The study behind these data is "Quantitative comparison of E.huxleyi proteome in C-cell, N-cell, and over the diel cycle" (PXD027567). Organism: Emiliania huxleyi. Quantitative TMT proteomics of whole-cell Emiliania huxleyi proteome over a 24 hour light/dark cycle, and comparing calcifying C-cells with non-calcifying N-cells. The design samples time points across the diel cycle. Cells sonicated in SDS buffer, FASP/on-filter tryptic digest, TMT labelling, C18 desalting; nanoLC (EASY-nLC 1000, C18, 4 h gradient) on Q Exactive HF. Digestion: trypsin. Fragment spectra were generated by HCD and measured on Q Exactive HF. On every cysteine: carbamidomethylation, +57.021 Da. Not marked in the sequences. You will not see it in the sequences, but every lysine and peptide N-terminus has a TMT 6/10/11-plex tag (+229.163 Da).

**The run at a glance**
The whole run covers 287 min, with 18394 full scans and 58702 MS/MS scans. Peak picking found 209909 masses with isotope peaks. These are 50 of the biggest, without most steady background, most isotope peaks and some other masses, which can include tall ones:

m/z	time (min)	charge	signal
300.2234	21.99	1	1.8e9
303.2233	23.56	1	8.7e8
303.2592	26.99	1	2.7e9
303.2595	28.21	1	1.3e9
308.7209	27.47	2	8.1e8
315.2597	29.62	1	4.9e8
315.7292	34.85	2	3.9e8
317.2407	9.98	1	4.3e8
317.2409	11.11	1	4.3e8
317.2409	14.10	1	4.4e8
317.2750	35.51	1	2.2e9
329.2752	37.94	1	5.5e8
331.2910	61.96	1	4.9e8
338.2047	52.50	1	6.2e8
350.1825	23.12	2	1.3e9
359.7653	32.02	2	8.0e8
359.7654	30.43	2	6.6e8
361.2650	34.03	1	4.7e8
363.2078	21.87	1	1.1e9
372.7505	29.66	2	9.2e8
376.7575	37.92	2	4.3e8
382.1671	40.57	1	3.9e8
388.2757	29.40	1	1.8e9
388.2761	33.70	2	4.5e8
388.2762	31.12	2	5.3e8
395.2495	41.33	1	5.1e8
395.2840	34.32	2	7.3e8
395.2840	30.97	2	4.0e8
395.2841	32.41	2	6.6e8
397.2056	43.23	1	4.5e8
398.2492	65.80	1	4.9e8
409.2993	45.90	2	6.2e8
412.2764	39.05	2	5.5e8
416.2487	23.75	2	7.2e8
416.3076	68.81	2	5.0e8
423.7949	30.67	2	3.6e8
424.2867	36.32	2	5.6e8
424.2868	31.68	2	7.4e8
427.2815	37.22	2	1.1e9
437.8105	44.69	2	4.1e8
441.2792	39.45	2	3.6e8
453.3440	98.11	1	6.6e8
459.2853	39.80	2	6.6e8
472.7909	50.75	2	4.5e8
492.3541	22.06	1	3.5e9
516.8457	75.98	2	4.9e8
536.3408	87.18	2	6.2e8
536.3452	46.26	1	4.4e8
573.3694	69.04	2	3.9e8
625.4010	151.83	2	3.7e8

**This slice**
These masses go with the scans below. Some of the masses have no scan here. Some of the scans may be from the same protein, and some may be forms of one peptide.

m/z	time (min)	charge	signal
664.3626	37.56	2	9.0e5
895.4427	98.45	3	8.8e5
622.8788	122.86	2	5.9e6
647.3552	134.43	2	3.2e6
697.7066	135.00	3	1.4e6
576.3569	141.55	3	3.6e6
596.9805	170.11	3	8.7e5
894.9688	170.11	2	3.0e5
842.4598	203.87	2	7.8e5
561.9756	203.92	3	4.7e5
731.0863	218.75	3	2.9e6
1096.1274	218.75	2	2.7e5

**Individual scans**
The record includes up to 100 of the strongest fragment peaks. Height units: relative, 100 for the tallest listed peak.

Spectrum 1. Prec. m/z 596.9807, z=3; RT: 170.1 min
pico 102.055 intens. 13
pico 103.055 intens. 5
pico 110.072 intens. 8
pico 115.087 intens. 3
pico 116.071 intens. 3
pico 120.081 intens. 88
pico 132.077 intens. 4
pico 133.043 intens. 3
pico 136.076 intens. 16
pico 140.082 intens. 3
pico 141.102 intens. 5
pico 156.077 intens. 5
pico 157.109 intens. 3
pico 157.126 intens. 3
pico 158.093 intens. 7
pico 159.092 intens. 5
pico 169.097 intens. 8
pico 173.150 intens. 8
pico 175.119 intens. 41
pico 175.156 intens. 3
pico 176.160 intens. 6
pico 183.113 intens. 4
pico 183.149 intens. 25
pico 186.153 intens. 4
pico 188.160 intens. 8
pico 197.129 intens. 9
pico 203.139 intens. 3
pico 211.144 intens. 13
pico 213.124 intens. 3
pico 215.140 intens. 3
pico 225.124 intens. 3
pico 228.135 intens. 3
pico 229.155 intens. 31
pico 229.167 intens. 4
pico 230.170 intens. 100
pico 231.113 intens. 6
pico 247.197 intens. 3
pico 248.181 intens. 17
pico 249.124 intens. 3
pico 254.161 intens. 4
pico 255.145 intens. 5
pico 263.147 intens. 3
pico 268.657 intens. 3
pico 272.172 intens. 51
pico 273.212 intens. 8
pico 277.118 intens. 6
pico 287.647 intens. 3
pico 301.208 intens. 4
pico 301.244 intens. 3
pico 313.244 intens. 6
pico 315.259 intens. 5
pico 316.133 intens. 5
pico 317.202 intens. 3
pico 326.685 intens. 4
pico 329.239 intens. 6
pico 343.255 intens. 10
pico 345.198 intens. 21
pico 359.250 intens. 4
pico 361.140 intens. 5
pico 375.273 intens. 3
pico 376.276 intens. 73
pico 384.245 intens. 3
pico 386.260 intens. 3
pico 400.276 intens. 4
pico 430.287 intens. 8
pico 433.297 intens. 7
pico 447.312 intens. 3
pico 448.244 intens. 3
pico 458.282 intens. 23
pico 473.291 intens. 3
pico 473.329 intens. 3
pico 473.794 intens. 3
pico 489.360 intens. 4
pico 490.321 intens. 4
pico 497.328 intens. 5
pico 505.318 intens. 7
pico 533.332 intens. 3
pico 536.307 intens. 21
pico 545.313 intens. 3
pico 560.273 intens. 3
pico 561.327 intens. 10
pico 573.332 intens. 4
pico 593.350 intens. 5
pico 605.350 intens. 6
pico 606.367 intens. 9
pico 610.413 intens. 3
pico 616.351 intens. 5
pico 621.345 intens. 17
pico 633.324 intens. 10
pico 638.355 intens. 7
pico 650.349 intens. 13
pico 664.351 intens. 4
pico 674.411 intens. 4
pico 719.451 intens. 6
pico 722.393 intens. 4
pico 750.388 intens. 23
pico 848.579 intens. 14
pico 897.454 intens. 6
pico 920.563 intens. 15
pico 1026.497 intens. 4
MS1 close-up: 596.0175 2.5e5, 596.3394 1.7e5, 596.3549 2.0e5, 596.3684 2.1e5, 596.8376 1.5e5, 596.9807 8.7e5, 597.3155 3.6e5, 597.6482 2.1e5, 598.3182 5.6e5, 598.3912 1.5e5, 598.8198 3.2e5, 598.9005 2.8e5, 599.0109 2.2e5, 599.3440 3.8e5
Candidate peptides:
1. DLYEFELNCK - 99%
Protein: SAM domain-containing protein (EMIHUDRAFT_431858, R1G1I5)
Ions assigned:
ion	m/z
whole tag	230.170
immonium F	120.081
y1	376.276
b4	750.388
b2	458.282
b1	345.198
y2	536.307
b3	621.345
immonium Y	136.076
y3	650.349
immonium E	102.055
y3-NH3	633.324
a2	430.287
b5	897.454
a3	593.350
b6	1026.497
y1-NH3	359.250
a4	722.393
a1	317.202
y2^2	268.657
immonium C(cam)	133.043

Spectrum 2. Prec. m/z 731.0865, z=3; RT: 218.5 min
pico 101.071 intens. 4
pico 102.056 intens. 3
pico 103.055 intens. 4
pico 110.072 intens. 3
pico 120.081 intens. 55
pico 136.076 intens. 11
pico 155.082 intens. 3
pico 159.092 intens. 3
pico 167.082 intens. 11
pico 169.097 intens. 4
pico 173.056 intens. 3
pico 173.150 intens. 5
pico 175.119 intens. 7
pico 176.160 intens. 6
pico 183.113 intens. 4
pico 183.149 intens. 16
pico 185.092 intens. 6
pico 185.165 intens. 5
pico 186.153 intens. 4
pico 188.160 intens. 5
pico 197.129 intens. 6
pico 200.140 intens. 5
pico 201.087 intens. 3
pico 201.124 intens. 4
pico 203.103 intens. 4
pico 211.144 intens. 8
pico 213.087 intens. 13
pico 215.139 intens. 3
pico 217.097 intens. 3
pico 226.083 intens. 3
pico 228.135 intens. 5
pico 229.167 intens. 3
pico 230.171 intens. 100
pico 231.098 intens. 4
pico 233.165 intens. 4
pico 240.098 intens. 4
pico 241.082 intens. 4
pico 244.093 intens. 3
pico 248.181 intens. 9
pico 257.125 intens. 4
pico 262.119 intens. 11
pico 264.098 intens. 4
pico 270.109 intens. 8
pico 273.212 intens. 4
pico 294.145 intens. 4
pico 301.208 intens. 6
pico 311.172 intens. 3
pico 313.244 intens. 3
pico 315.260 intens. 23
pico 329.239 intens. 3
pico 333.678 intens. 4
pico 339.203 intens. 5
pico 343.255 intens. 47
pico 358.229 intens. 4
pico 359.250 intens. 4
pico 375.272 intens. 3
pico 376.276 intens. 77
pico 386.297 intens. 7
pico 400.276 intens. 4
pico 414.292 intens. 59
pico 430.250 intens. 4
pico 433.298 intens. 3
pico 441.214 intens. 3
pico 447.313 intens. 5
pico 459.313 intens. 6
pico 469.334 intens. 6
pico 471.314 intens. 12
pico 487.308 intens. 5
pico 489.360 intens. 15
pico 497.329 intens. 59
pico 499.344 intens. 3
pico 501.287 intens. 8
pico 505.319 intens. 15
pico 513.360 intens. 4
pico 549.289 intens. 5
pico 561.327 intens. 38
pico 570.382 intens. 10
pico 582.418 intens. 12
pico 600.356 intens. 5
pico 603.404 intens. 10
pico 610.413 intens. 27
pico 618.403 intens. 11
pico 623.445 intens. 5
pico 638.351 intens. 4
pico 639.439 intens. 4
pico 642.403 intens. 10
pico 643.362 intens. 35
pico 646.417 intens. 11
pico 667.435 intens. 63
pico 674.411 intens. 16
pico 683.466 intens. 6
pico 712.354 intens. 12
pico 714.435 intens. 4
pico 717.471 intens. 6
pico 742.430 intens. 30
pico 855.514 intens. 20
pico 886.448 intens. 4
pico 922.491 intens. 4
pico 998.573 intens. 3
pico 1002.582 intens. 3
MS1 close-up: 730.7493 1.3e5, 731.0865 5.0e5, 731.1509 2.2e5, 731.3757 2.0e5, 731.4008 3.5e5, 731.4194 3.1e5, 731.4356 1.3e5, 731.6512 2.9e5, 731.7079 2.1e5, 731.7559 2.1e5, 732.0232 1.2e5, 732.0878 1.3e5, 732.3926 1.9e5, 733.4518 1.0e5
Candidate peptides:
1. IQGDVLFNLTEENLK - 95%
Protein: SAM domain-containing protein (EMIHUDRAFT_431858, R1G1I5)
Ions assigned:
ion	m/z
whole tag	230.171
y1	376.276
immonium F	120.081
b1	343.255
b4	643.362
b5	742.430
a1	315.260
b6	855.514
y2	489.360
b2	471.314
y3	603.404
y1-NH3	359.250
y4-H2O	714.435
immonium Q	101.071
immonium E	102.056
b7	1002.582

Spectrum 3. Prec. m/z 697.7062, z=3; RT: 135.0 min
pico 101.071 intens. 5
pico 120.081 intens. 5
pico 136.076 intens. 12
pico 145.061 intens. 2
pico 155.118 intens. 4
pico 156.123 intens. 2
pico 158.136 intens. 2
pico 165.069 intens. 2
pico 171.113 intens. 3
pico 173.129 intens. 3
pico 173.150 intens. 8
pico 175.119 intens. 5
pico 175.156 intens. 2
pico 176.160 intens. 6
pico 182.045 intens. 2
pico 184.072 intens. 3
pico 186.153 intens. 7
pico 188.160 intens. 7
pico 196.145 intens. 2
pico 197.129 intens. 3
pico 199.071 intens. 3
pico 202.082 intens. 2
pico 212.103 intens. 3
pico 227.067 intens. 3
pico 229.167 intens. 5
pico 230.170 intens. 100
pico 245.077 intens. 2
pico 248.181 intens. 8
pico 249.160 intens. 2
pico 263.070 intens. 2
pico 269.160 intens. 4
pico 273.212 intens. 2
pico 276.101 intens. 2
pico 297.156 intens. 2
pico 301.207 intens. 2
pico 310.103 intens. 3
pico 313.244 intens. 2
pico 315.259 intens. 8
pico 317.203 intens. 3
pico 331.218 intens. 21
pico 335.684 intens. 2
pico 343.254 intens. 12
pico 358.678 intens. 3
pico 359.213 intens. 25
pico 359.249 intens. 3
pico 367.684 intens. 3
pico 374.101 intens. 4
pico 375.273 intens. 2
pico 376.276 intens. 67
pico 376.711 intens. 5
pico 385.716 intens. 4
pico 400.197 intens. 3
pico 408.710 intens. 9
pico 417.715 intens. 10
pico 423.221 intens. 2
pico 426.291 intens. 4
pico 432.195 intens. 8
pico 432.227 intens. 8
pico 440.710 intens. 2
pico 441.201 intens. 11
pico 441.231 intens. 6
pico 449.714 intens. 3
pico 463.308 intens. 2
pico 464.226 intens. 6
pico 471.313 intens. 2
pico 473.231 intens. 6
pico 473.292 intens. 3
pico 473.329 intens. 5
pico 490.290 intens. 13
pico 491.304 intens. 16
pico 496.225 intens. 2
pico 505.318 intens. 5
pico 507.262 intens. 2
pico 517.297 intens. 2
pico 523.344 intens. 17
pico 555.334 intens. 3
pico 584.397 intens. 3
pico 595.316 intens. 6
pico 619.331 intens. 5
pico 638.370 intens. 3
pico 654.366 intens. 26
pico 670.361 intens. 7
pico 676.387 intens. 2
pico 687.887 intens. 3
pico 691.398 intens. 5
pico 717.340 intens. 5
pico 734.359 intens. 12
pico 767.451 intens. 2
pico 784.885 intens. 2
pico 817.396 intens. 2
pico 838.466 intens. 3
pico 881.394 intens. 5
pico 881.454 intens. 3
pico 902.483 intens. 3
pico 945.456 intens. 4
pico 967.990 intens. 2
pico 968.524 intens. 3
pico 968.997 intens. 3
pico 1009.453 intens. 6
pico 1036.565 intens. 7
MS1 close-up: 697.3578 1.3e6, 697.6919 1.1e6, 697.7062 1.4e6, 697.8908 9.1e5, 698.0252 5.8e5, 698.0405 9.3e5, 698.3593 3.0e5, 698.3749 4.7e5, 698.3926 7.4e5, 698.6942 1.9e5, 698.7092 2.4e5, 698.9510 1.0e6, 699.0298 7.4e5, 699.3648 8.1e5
Candidate peptides:
1. EWGDKDTYDFK - 99%
Protein: SAM domain-containing protein (EMIHUDRAFT_431858, R1G1I5)
Ions assigned:
ion	m/z
whole tag	230.170
y1	376.276
b1	359.213
a1	331.218
y2	523.344
immonium Y	136.076
b6^2	595.316
b4	717.340
immonium F	120.081
y3	638.370
y5	902.483
y7^2	687.887
y1-NH3	359.249
a2	517.297
b9^2	784.885

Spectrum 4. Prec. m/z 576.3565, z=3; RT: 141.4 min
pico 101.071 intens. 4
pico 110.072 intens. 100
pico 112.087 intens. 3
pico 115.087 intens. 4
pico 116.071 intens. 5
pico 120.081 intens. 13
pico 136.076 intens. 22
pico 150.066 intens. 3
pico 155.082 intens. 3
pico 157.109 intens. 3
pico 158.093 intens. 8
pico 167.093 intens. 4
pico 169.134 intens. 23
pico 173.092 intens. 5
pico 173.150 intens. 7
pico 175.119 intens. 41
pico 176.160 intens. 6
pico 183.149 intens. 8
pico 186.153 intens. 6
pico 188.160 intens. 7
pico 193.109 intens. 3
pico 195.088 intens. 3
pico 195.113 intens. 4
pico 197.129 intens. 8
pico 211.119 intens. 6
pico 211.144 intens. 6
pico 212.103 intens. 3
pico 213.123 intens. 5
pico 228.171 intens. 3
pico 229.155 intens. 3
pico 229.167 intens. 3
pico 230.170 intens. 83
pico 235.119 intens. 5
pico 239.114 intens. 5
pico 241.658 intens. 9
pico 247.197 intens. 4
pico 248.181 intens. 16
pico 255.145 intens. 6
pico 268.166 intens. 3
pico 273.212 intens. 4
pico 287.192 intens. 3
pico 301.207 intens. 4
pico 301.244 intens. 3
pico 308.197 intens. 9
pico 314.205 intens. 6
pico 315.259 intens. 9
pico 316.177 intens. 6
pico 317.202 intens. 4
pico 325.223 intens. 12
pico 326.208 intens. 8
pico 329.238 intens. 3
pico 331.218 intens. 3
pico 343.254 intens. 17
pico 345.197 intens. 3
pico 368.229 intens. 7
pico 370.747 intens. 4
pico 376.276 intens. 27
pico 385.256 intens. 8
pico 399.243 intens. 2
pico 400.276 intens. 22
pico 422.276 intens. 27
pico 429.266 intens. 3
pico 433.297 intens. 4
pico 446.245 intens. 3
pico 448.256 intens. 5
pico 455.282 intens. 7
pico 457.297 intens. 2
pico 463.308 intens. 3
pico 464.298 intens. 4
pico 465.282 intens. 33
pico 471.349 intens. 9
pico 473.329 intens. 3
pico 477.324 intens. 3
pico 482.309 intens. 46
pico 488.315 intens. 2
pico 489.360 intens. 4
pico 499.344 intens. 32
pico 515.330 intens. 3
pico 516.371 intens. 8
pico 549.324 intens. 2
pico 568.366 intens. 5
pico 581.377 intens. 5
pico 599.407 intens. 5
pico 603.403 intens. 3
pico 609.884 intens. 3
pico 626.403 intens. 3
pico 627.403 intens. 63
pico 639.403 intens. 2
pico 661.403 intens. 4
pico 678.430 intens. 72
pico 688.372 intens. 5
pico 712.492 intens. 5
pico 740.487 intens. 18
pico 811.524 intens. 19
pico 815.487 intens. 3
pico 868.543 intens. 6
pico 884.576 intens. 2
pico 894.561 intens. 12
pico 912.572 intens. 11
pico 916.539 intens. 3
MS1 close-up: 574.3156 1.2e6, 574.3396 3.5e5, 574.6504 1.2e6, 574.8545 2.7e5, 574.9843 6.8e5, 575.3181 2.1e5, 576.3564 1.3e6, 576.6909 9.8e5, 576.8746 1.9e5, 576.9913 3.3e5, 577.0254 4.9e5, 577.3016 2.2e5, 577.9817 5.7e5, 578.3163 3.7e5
Candidate peptides:
1. IGVQLATHPVPPLR - 99%
Protein: SAM domain-containing protein (EMIHUDRAFT_431858, R1G1I5)
Ions assigned:
ion	m/z
immonium H	110.072
whole tag	230.170
y6	678.430
b4	627.403
y4	482.309
y1	175.119
y4-NH3	465.282
b3	499.344
internal-PV-CO	169.134
b2	400.276
b6	811.524
b5	740.487
b1	343.254
b7-H2O	894.561
b7	912.572
internal-PPL	308.197
y4^2	241.658
a1	315.259
a3	471.349
internal-PL-CO	183.149
internal-PV	197.129
y3	385.256
y1-NH3	158.093
y3-NH3	368.229
internal-PL	211.144
internal-TH-CO	211.119
internal-HP	235.119
internal-TH	239.114
a4	599.407
a5	712.492
y5	581.377
internal-AT	173.092
y6-NH3	661.403
y4-H2O	464.298
immonium Q	101.071
internal-PP	195.113
y1-H2O	157.109
y8	916.539
immonium R-NH3	112.087
y7	815.487
internal-AT-H2O	155.082
a7	884.576

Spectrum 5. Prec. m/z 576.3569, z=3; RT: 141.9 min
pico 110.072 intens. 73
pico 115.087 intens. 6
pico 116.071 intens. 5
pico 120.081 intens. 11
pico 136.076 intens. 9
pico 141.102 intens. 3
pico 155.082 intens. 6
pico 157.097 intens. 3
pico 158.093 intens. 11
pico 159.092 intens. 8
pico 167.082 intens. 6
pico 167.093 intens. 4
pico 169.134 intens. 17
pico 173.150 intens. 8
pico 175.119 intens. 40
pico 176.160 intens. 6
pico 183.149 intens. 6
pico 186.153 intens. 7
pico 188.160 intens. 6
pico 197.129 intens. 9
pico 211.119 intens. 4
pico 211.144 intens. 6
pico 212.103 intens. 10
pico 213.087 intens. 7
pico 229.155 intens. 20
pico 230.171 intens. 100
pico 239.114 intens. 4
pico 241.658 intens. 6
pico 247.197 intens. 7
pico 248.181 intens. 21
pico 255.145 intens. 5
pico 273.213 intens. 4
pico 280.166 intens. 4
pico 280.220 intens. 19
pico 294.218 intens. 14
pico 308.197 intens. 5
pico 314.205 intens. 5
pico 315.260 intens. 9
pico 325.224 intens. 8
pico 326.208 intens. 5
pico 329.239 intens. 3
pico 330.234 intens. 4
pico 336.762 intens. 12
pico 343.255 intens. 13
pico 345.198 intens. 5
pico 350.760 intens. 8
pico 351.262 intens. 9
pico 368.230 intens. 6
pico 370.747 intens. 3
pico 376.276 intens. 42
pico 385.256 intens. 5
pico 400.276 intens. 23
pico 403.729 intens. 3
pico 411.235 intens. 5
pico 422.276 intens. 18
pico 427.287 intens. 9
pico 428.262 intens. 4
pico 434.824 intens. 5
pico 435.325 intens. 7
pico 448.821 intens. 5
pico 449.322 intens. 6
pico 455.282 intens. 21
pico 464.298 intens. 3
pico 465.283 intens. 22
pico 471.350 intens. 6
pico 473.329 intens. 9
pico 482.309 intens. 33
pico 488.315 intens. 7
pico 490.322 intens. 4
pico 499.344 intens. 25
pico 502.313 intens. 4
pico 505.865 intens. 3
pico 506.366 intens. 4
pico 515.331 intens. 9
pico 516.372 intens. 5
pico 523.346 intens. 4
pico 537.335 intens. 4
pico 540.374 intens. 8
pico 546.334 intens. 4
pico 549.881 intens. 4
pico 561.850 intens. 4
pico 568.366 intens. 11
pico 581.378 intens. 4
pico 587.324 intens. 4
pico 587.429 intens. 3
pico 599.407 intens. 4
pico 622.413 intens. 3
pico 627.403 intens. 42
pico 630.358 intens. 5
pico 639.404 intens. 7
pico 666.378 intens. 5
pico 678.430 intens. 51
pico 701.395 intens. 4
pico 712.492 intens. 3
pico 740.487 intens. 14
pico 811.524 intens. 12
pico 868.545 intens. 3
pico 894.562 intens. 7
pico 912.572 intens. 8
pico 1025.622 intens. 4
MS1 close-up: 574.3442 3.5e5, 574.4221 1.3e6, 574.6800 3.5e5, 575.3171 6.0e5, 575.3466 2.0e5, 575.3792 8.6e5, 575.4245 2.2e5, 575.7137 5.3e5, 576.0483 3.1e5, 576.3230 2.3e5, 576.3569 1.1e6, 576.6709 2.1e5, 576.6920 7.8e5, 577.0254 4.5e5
Same precursor as scan 4. Shared peaks include that scan's b6, b7, y1, y3, y4, y4^2, y5 and y6.
Candidate peptides:
1. IGVQLATHPVPPLR - 99%
Protein: SAM domain-containing protein (EMIHUDRAFT_431858, R1G1I5)
Ions assigned:
ion	m/z
whole tag	230.171
immonium H	110.072
y6	678.430
b4	627.403
y1	175.119
y4	482.309
b3	499.344
b2	400.276
y4-NH3	465.283
b5	740.487
b1	343.255
b6	811.524
y1-NH3	158.093
a1	315.260
b7	912.572
b7-H2O	894.562
a3	471.350
y3-NH3	368.230
y4^2	241.658
y3	385.256
internal-PPL	308.197
y5	581.378
a4	599.407
y4-H2O	464.298
a5	712.492

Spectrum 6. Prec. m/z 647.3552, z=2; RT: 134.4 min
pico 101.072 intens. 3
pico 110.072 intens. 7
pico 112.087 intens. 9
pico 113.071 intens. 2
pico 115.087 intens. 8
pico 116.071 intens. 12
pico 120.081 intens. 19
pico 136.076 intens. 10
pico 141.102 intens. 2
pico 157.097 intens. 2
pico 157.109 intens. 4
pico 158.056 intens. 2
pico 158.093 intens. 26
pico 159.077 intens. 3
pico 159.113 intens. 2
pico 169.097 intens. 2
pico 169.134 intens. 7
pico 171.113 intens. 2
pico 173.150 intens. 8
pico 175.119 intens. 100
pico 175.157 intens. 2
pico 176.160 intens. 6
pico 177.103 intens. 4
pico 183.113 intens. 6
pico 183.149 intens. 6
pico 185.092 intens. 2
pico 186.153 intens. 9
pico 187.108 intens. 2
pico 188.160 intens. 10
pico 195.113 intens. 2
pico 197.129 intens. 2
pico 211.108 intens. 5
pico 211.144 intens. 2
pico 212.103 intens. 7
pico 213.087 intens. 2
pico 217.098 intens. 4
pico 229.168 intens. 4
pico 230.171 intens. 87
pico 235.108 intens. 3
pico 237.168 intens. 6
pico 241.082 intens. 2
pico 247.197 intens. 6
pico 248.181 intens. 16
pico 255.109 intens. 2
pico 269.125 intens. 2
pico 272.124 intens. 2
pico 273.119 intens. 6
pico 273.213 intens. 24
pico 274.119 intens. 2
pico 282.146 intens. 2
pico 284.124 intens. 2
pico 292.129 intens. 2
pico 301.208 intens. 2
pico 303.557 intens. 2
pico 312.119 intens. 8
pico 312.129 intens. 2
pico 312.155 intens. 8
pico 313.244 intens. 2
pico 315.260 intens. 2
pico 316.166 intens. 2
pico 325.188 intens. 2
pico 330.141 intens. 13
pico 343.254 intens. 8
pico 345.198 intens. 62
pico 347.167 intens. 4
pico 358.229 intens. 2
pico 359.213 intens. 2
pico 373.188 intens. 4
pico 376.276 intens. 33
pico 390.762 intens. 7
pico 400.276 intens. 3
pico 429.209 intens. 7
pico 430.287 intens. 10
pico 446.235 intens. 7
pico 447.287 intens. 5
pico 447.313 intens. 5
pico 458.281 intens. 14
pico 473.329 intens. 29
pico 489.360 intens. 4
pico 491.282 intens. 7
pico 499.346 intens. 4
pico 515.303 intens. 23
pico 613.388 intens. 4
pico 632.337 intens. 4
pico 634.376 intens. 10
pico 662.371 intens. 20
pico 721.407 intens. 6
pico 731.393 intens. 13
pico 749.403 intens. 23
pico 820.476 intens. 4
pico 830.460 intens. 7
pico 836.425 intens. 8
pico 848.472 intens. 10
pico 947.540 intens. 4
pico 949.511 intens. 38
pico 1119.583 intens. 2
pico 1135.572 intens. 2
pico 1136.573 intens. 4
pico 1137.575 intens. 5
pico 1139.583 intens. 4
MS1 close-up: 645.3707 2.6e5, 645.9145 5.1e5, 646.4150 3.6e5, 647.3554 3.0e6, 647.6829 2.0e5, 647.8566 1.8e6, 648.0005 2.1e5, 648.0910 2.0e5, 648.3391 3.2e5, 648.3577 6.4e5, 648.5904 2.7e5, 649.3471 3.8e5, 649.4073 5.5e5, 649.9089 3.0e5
Candidate peptides:
1. DLGFSVVGDR - 99%
Protein: SAM domain-containing protein (EMIHUDRAFT_431858, R1G1I5)
Ions assigned:
ion	m/z
y1	175.119
whole tag	230.171
b1	345.198
y9	949.511
y1-NH3	158.093
b5	749.403
b3	515.303
b4	662.371
immonium F	120.081
b2	458.281
b5-H2O	731.393
y3-NH3	330.141
b6	848.472
a4	634.376
a2	430.287
immonium R-NH3	112.087
y8	836.425
y4-NH3	429.209
b6-H2O	830.460
y4	446.235
y2-NH3	273.119
a5	721.407
y1-H2O	157.109
b7	947.540
a6	820.476
y6	632.337
internal-FS-H2O	217.098
y3	347.167
internal-FS	235.108
internal-SV-CO	159.113
internal-GFS	292.129
internal-VG	157.097
internal-SV	187.108
internal-GFS-H2O	274.119
b9	1119.583
internal-VGD	272.124
internal-SV-H2O	169.097
internal-LG	171.113

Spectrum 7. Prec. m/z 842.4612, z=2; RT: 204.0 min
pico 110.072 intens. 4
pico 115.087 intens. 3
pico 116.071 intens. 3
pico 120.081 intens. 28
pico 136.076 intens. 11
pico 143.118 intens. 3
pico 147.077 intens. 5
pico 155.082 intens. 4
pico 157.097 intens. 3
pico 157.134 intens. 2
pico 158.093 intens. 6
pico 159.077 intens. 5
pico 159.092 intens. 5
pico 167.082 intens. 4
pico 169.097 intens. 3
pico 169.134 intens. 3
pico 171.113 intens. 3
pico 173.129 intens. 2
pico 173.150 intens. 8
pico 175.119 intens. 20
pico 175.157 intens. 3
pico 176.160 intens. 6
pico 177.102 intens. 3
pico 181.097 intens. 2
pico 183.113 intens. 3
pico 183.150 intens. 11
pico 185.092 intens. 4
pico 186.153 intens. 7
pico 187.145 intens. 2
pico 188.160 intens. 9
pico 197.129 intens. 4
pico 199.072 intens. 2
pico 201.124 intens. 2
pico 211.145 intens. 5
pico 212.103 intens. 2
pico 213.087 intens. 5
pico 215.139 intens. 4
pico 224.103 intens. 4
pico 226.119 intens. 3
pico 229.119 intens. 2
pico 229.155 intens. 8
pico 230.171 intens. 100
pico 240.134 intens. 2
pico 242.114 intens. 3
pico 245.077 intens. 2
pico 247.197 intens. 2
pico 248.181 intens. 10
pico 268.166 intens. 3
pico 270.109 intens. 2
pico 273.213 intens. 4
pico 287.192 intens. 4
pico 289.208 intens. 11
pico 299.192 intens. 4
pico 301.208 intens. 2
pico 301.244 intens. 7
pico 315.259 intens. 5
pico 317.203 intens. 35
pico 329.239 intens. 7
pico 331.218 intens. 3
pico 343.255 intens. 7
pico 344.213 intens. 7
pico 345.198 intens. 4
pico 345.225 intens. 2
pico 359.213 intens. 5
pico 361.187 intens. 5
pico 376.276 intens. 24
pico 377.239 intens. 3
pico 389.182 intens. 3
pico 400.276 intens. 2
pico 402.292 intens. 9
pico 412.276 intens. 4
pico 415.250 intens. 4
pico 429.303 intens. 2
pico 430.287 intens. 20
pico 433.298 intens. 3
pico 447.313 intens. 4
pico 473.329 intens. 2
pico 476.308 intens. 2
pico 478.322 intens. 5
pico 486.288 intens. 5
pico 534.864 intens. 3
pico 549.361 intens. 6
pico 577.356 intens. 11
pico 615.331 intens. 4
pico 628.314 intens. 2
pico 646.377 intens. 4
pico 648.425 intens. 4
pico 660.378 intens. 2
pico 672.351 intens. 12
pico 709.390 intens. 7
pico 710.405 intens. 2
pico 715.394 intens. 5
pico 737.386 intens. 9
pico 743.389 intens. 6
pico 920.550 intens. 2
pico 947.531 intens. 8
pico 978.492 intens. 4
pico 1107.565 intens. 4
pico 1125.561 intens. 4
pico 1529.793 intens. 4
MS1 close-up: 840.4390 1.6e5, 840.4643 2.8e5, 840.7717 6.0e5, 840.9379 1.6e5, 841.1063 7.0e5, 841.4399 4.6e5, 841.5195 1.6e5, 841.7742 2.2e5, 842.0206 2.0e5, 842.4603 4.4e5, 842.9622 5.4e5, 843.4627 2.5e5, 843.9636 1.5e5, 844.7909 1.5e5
Candidate peptides:
1. SLFCPSGFITGIR - 95%
Protein: SAM domain-containing protein (EMIHUDRAFT_431858, R1G1I5)
Ions assigned:
ion	m/z
whole tag	230.171
b1	317.203
immonium F	120.081
b2	430.287
y1	175.119
a1	289.208
b3	577.356
a2	402.292
b4	737.386
y9	947.531
a4	709.390
y1-NH3	158.093
a3	549.361
b8	1125.561
internal-PSG-H2O	224.103
b2-H2O	412.276
b7	978.492
y10	1107.565
internal-PSGF	389.182
internal-PSG	242.114
y3	345.225

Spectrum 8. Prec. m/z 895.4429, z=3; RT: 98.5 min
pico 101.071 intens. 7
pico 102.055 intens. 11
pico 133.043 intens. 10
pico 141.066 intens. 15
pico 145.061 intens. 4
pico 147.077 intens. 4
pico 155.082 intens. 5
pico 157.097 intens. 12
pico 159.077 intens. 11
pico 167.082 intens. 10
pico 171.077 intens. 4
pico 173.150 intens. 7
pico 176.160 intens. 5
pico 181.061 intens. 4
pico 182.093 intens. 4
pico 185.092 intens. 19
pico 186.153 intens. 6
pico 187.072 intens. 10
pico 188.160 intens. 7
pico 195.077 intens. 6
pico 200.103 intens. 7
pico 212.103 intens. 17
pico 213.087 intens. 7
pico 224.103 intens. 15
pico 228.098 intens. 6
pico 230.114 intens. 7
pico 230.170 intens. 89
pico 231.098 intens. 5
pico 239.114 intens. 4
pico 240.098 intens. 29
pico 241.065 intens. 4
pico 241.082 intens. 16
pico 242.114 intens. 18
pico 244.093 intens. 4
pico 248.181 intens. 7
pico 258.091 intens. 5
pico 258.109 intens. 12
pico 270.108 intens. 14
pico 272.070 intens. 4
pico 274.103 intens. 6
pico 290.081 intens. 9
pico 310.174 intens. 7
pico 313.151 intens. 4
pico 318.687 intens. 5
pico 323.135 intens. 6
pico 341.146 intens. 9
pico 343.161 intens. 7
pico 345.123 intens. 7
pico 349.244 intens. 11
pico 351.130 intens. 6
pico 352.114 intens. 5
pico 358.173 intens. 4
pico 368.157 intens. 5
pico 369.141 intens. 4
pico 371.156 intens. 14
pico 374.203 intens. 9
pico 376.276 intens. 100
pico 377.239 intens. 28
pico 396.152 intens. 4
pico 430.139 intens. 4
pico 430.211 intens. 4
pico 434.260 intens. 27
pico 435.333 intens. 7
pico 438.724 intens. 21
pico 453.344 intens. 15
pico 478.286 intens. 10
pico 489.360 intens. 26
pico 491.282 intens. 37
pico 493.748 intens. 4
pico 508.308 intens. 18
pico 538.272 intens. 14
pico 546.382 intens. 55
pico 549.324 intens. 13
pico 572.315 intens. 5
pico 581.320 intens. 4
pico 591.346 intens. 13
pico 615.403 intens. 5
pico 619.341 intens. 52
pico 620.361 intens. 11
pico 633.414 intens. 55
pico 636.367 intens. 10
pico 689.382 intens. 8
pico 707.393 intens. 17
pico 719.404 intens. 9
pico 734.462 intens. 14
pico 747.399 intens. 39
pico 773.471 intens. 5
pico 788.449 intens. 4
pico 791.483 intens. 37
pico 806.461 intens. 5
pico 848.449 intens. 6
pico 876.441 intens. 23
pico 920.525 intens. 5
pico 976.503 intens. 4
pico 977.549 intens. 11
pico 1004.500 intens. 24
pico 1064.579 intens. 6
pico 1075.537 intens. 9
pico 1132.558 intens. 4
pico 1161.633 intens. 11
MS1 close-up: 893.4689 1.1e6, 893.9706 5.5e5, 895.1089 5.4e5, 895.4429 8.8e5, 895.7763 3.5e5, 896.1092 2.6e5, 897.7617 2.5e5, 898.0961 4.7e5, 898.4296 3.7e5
Candidate peptides:
1. FGGQQEQAGTECPSGEGTSGLK via the M+1 peak - 99%
Protein: SAM domain-containing protein (EMIHUDRAFT_431858, R1G1I5)
Ions assigned:
ion	m/z
y1	376.276
whole tag	230.170
y4	633.414
y3	546.382
b4	619.341
b5	747.399
b3	491.282
y6	791.483
internal-QE-H2O	240.098
b1	377.239
b2	434.260
y2	489.360
b7	1004.500
b6	876.441
internal-PS	185.092
internal-PSG	242.114
internal-AGT-H2O	212.103
internal-PSG-H2O	224.103
internal-GT-H2O	141.066
internal-PSGE	371.156
y5	734.462
a4	591.346
internal-PS-CO	157.097
internal-QE	258.109
immonium E	102.055
a1	349.244
y8	977.549
y10	1161.633
internal-GT	159.077
internal-GE	187.072
immonium C(cam)	133.043
internal-PS-H2O	167.082
a5	719.404
internal-EC	290.081
b8	1075.537
immonium Q	101.071
internal-AGT	230.114
internal-CPS	345.123
internal-TE-H2O	213.087
internal-QA	200.103
y9	1064.579
a6	848.449
internal-SGE	274.103
internal-TE	231.098
y4-H2O	615.403
y10-H2O^2	572.315
internal-CP	258.091
y7	920.525
y6-H2O	773.471
y10^2	581.320
internal-GEG	244.093
internal-SG	145.061
internal-QAGT	358.173
b9	1132.558
internal-EC-H2O	272.070
a7	976.503

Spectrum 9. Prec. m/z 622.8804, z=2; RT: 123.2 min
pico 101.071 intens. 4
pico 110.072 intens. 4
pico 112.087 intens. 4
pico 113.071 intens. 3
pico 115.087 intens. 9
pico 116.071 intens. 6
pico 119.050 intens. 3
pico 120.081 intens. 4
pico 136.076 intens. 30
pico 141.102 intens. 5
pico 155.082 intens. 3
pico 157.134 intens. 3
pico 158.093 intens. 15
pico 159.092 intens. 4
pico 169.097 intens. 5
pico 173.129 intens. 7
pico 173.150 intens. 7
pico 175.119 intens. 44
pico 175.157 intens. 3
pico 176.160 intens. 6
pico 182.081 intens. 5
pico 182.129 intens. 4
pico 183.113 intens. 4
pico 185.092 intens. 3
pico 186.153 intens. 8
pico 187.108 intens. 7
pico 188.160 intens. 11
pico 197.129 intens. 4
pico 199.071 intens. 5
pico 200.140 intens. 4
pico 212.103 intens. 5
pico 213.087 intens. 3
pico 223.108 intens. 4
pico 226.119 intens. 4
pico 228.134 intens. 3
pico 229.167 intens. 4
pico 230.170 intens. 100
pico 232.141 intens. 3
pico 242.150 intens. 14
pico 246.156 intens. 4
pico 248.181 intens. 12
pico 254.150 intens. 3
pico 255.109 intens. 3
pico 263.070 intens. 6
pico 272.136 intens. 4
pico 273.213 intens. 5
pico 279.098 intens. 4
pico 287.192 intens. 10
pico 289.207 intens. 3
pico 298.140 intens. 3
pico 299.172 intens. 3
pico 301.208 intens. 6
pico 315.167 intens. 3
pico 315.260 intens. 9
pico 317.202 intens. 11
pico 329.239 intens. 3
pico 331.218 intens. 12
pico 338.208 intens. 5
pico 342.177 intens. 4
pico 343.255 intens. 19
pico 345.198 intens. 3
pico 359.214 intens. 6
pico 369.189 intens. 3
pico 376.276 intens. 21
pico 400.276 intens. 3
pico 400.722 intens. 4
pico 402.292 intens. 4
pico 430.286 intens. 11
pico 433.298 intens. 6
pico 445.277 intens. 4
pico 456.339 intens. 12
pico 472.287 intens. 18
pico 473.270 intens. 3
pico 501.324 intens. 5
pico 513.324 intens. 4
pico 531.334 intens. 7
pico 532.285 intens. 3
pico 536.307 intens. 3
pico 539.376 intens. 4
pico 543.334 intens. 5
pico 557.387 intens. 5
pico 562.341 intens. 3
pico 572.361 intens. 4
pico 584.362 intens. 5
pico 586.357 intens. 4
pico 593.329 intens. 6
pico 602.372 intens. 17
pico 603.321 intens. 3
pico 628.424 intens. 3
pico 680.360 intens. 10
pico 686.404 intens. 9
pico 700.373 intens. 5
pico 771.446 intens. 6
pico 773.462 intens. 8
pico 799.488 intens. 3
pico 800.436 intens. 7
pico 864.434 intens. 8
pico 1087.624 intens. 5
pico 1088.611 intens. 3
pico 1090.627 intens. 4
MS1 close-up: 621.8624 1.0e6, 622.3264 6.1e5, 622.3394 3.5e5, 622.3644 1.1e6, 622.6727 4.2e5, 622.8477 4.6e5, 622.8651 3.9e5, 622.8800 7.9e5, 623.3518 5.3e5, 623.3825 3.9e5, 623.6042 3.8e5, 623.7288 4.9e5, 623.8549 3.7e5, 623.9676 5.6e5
Candidate peptides:
1. SIAANLASIR - 75%
2. none of these - 25%
Protein: SAM domain-containing protein (EMIHUDRAFT_431858, R1G1I5), if the peptide is right
Ions assigned:
ion	m/z
whole tag	230.170
y1	175.119
y1-NH3	158.093
b1	317.202
b2	430.286
b5	686.404
b3	501.324
immonium R-NH3	112.087
b4	572.361
a2	402.292
a1	289.207
b6	799.488

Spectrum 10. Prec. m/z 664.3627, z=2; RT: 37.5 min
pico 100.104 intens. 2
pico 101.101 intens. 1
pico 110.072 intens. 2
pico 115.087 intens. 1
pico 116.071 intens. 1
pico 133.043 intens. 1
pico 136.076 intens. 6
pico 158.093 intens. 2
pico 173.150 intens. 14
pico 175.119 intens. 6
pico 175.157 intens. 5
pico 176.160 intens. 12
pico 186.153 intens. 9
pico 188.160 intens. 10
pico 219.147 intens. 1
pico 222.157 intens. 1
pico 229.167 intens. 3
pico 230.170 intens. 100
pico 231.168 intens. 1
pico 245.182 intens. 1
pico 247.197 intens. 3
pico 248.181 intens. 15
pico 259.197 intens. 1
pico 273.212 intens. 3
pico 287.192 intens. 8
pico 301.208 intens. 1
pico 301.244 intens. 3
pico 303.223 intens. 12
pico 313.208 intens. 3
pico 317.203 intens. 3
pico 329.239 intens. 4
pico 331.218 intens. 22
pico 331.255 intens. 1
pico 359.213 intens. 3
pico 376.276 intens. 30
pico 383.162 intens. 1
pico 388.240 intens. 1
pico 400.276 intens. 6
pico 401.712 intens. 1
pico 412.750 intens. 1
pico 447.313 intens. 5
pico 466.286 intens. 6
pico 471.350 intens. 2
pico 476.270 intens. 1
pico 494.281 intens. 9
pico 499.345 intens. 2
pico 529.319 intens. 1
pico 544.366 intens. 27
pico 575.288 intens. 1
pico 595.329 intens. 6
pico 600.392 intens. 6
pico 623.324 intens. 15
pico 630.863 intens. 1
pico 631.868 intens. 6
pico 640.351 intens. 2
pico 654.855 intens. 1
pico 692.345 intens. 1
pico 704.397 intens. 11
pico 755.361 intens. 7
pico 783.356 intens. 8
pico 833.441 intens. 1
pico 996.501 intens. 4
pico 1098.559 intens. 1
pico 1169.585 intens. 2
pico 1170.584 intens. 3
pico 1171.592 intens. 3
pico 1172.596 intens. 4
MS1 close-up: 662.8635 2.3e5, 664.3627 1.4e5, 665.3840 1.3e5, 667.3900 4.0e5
Candidate peptides:
1. TYECPAK via the M+1 peak - 99%
Protein: SAM domain-containing protein (EMIHUDRAFT_431858, R1G1I5)
Ions assigned:
ion	m/z
whole tag	230.170
y1	376.276
y3	544.366
b1	331.218
b3	623.324
a1	303.223
y4	704.397
b2	494.281
b4	783.356
a4	755.361
a3	595.329
immonium Y	136.076
a2	466.286
y2	447.313
y6	996.501
immonium C(cam)	133.043
b2-H2O	476.270
y5	833.441
parent-H2O^2	654.855

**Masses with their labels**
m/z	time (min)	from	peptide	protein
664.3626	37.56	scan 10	TYECPAK via the M+1 peak	SAM domain-containing protein (R1G1I5)
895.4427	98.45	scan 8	FGGQQEQAGTECPSGEGTSGLK via the M+1 peak	SAM domain-containing protein (R1G1I5)
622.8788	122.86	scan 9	SIAANLASIR (uncertain)	SAM domain-containing protein (R1G1I5), if the peptide is right
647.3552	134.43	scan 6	DLGFSVVGDR	SAM domain-containing protein (R1G1I5)
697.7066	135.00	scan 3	EWGDKDTYDFK	SAM domain-containing protein (R1G1I5)
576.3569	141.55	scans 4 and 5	IGVQLATHPVPPLR	SAM domain-containing protein (R1G1I5)
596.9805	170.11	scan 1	DLYEFELNCK	SAM domain-containing protein (R1G1I5)
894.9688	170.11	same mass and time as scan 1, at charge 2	DLYEFELNCK	SAM domain-containing protein (R1G1I5)
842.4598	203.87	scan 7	SLFCPSGFITGIR	SAM domain-containing protein (R1G1I5)
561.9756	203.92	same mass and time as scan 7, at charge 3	SLFCPSGFITGIR	SAM domain-containing protein (R1G1I5)
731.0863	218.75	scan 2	IQGDVLFNLTEENLK	SAM domain-containing protein (R1G1I5)
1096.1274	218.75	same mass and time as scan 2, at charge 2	IQGDVLFNLTEENLK	SAM domain-containing protein (R1G1I5)

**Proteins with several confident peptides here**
- Scans 1, 2, 3, 4, 5, 6, 7, 8 and 10: 8 peptides of SAM domain-containing protein (EMIHUDRAFT_431858, R1G1I5). These scans cover residues 36-48, 88-94, 108-118, 133-154, 166-175, 243-252, 273-286 and 323-337 of its 380 residues. Scan 9 may belong here too.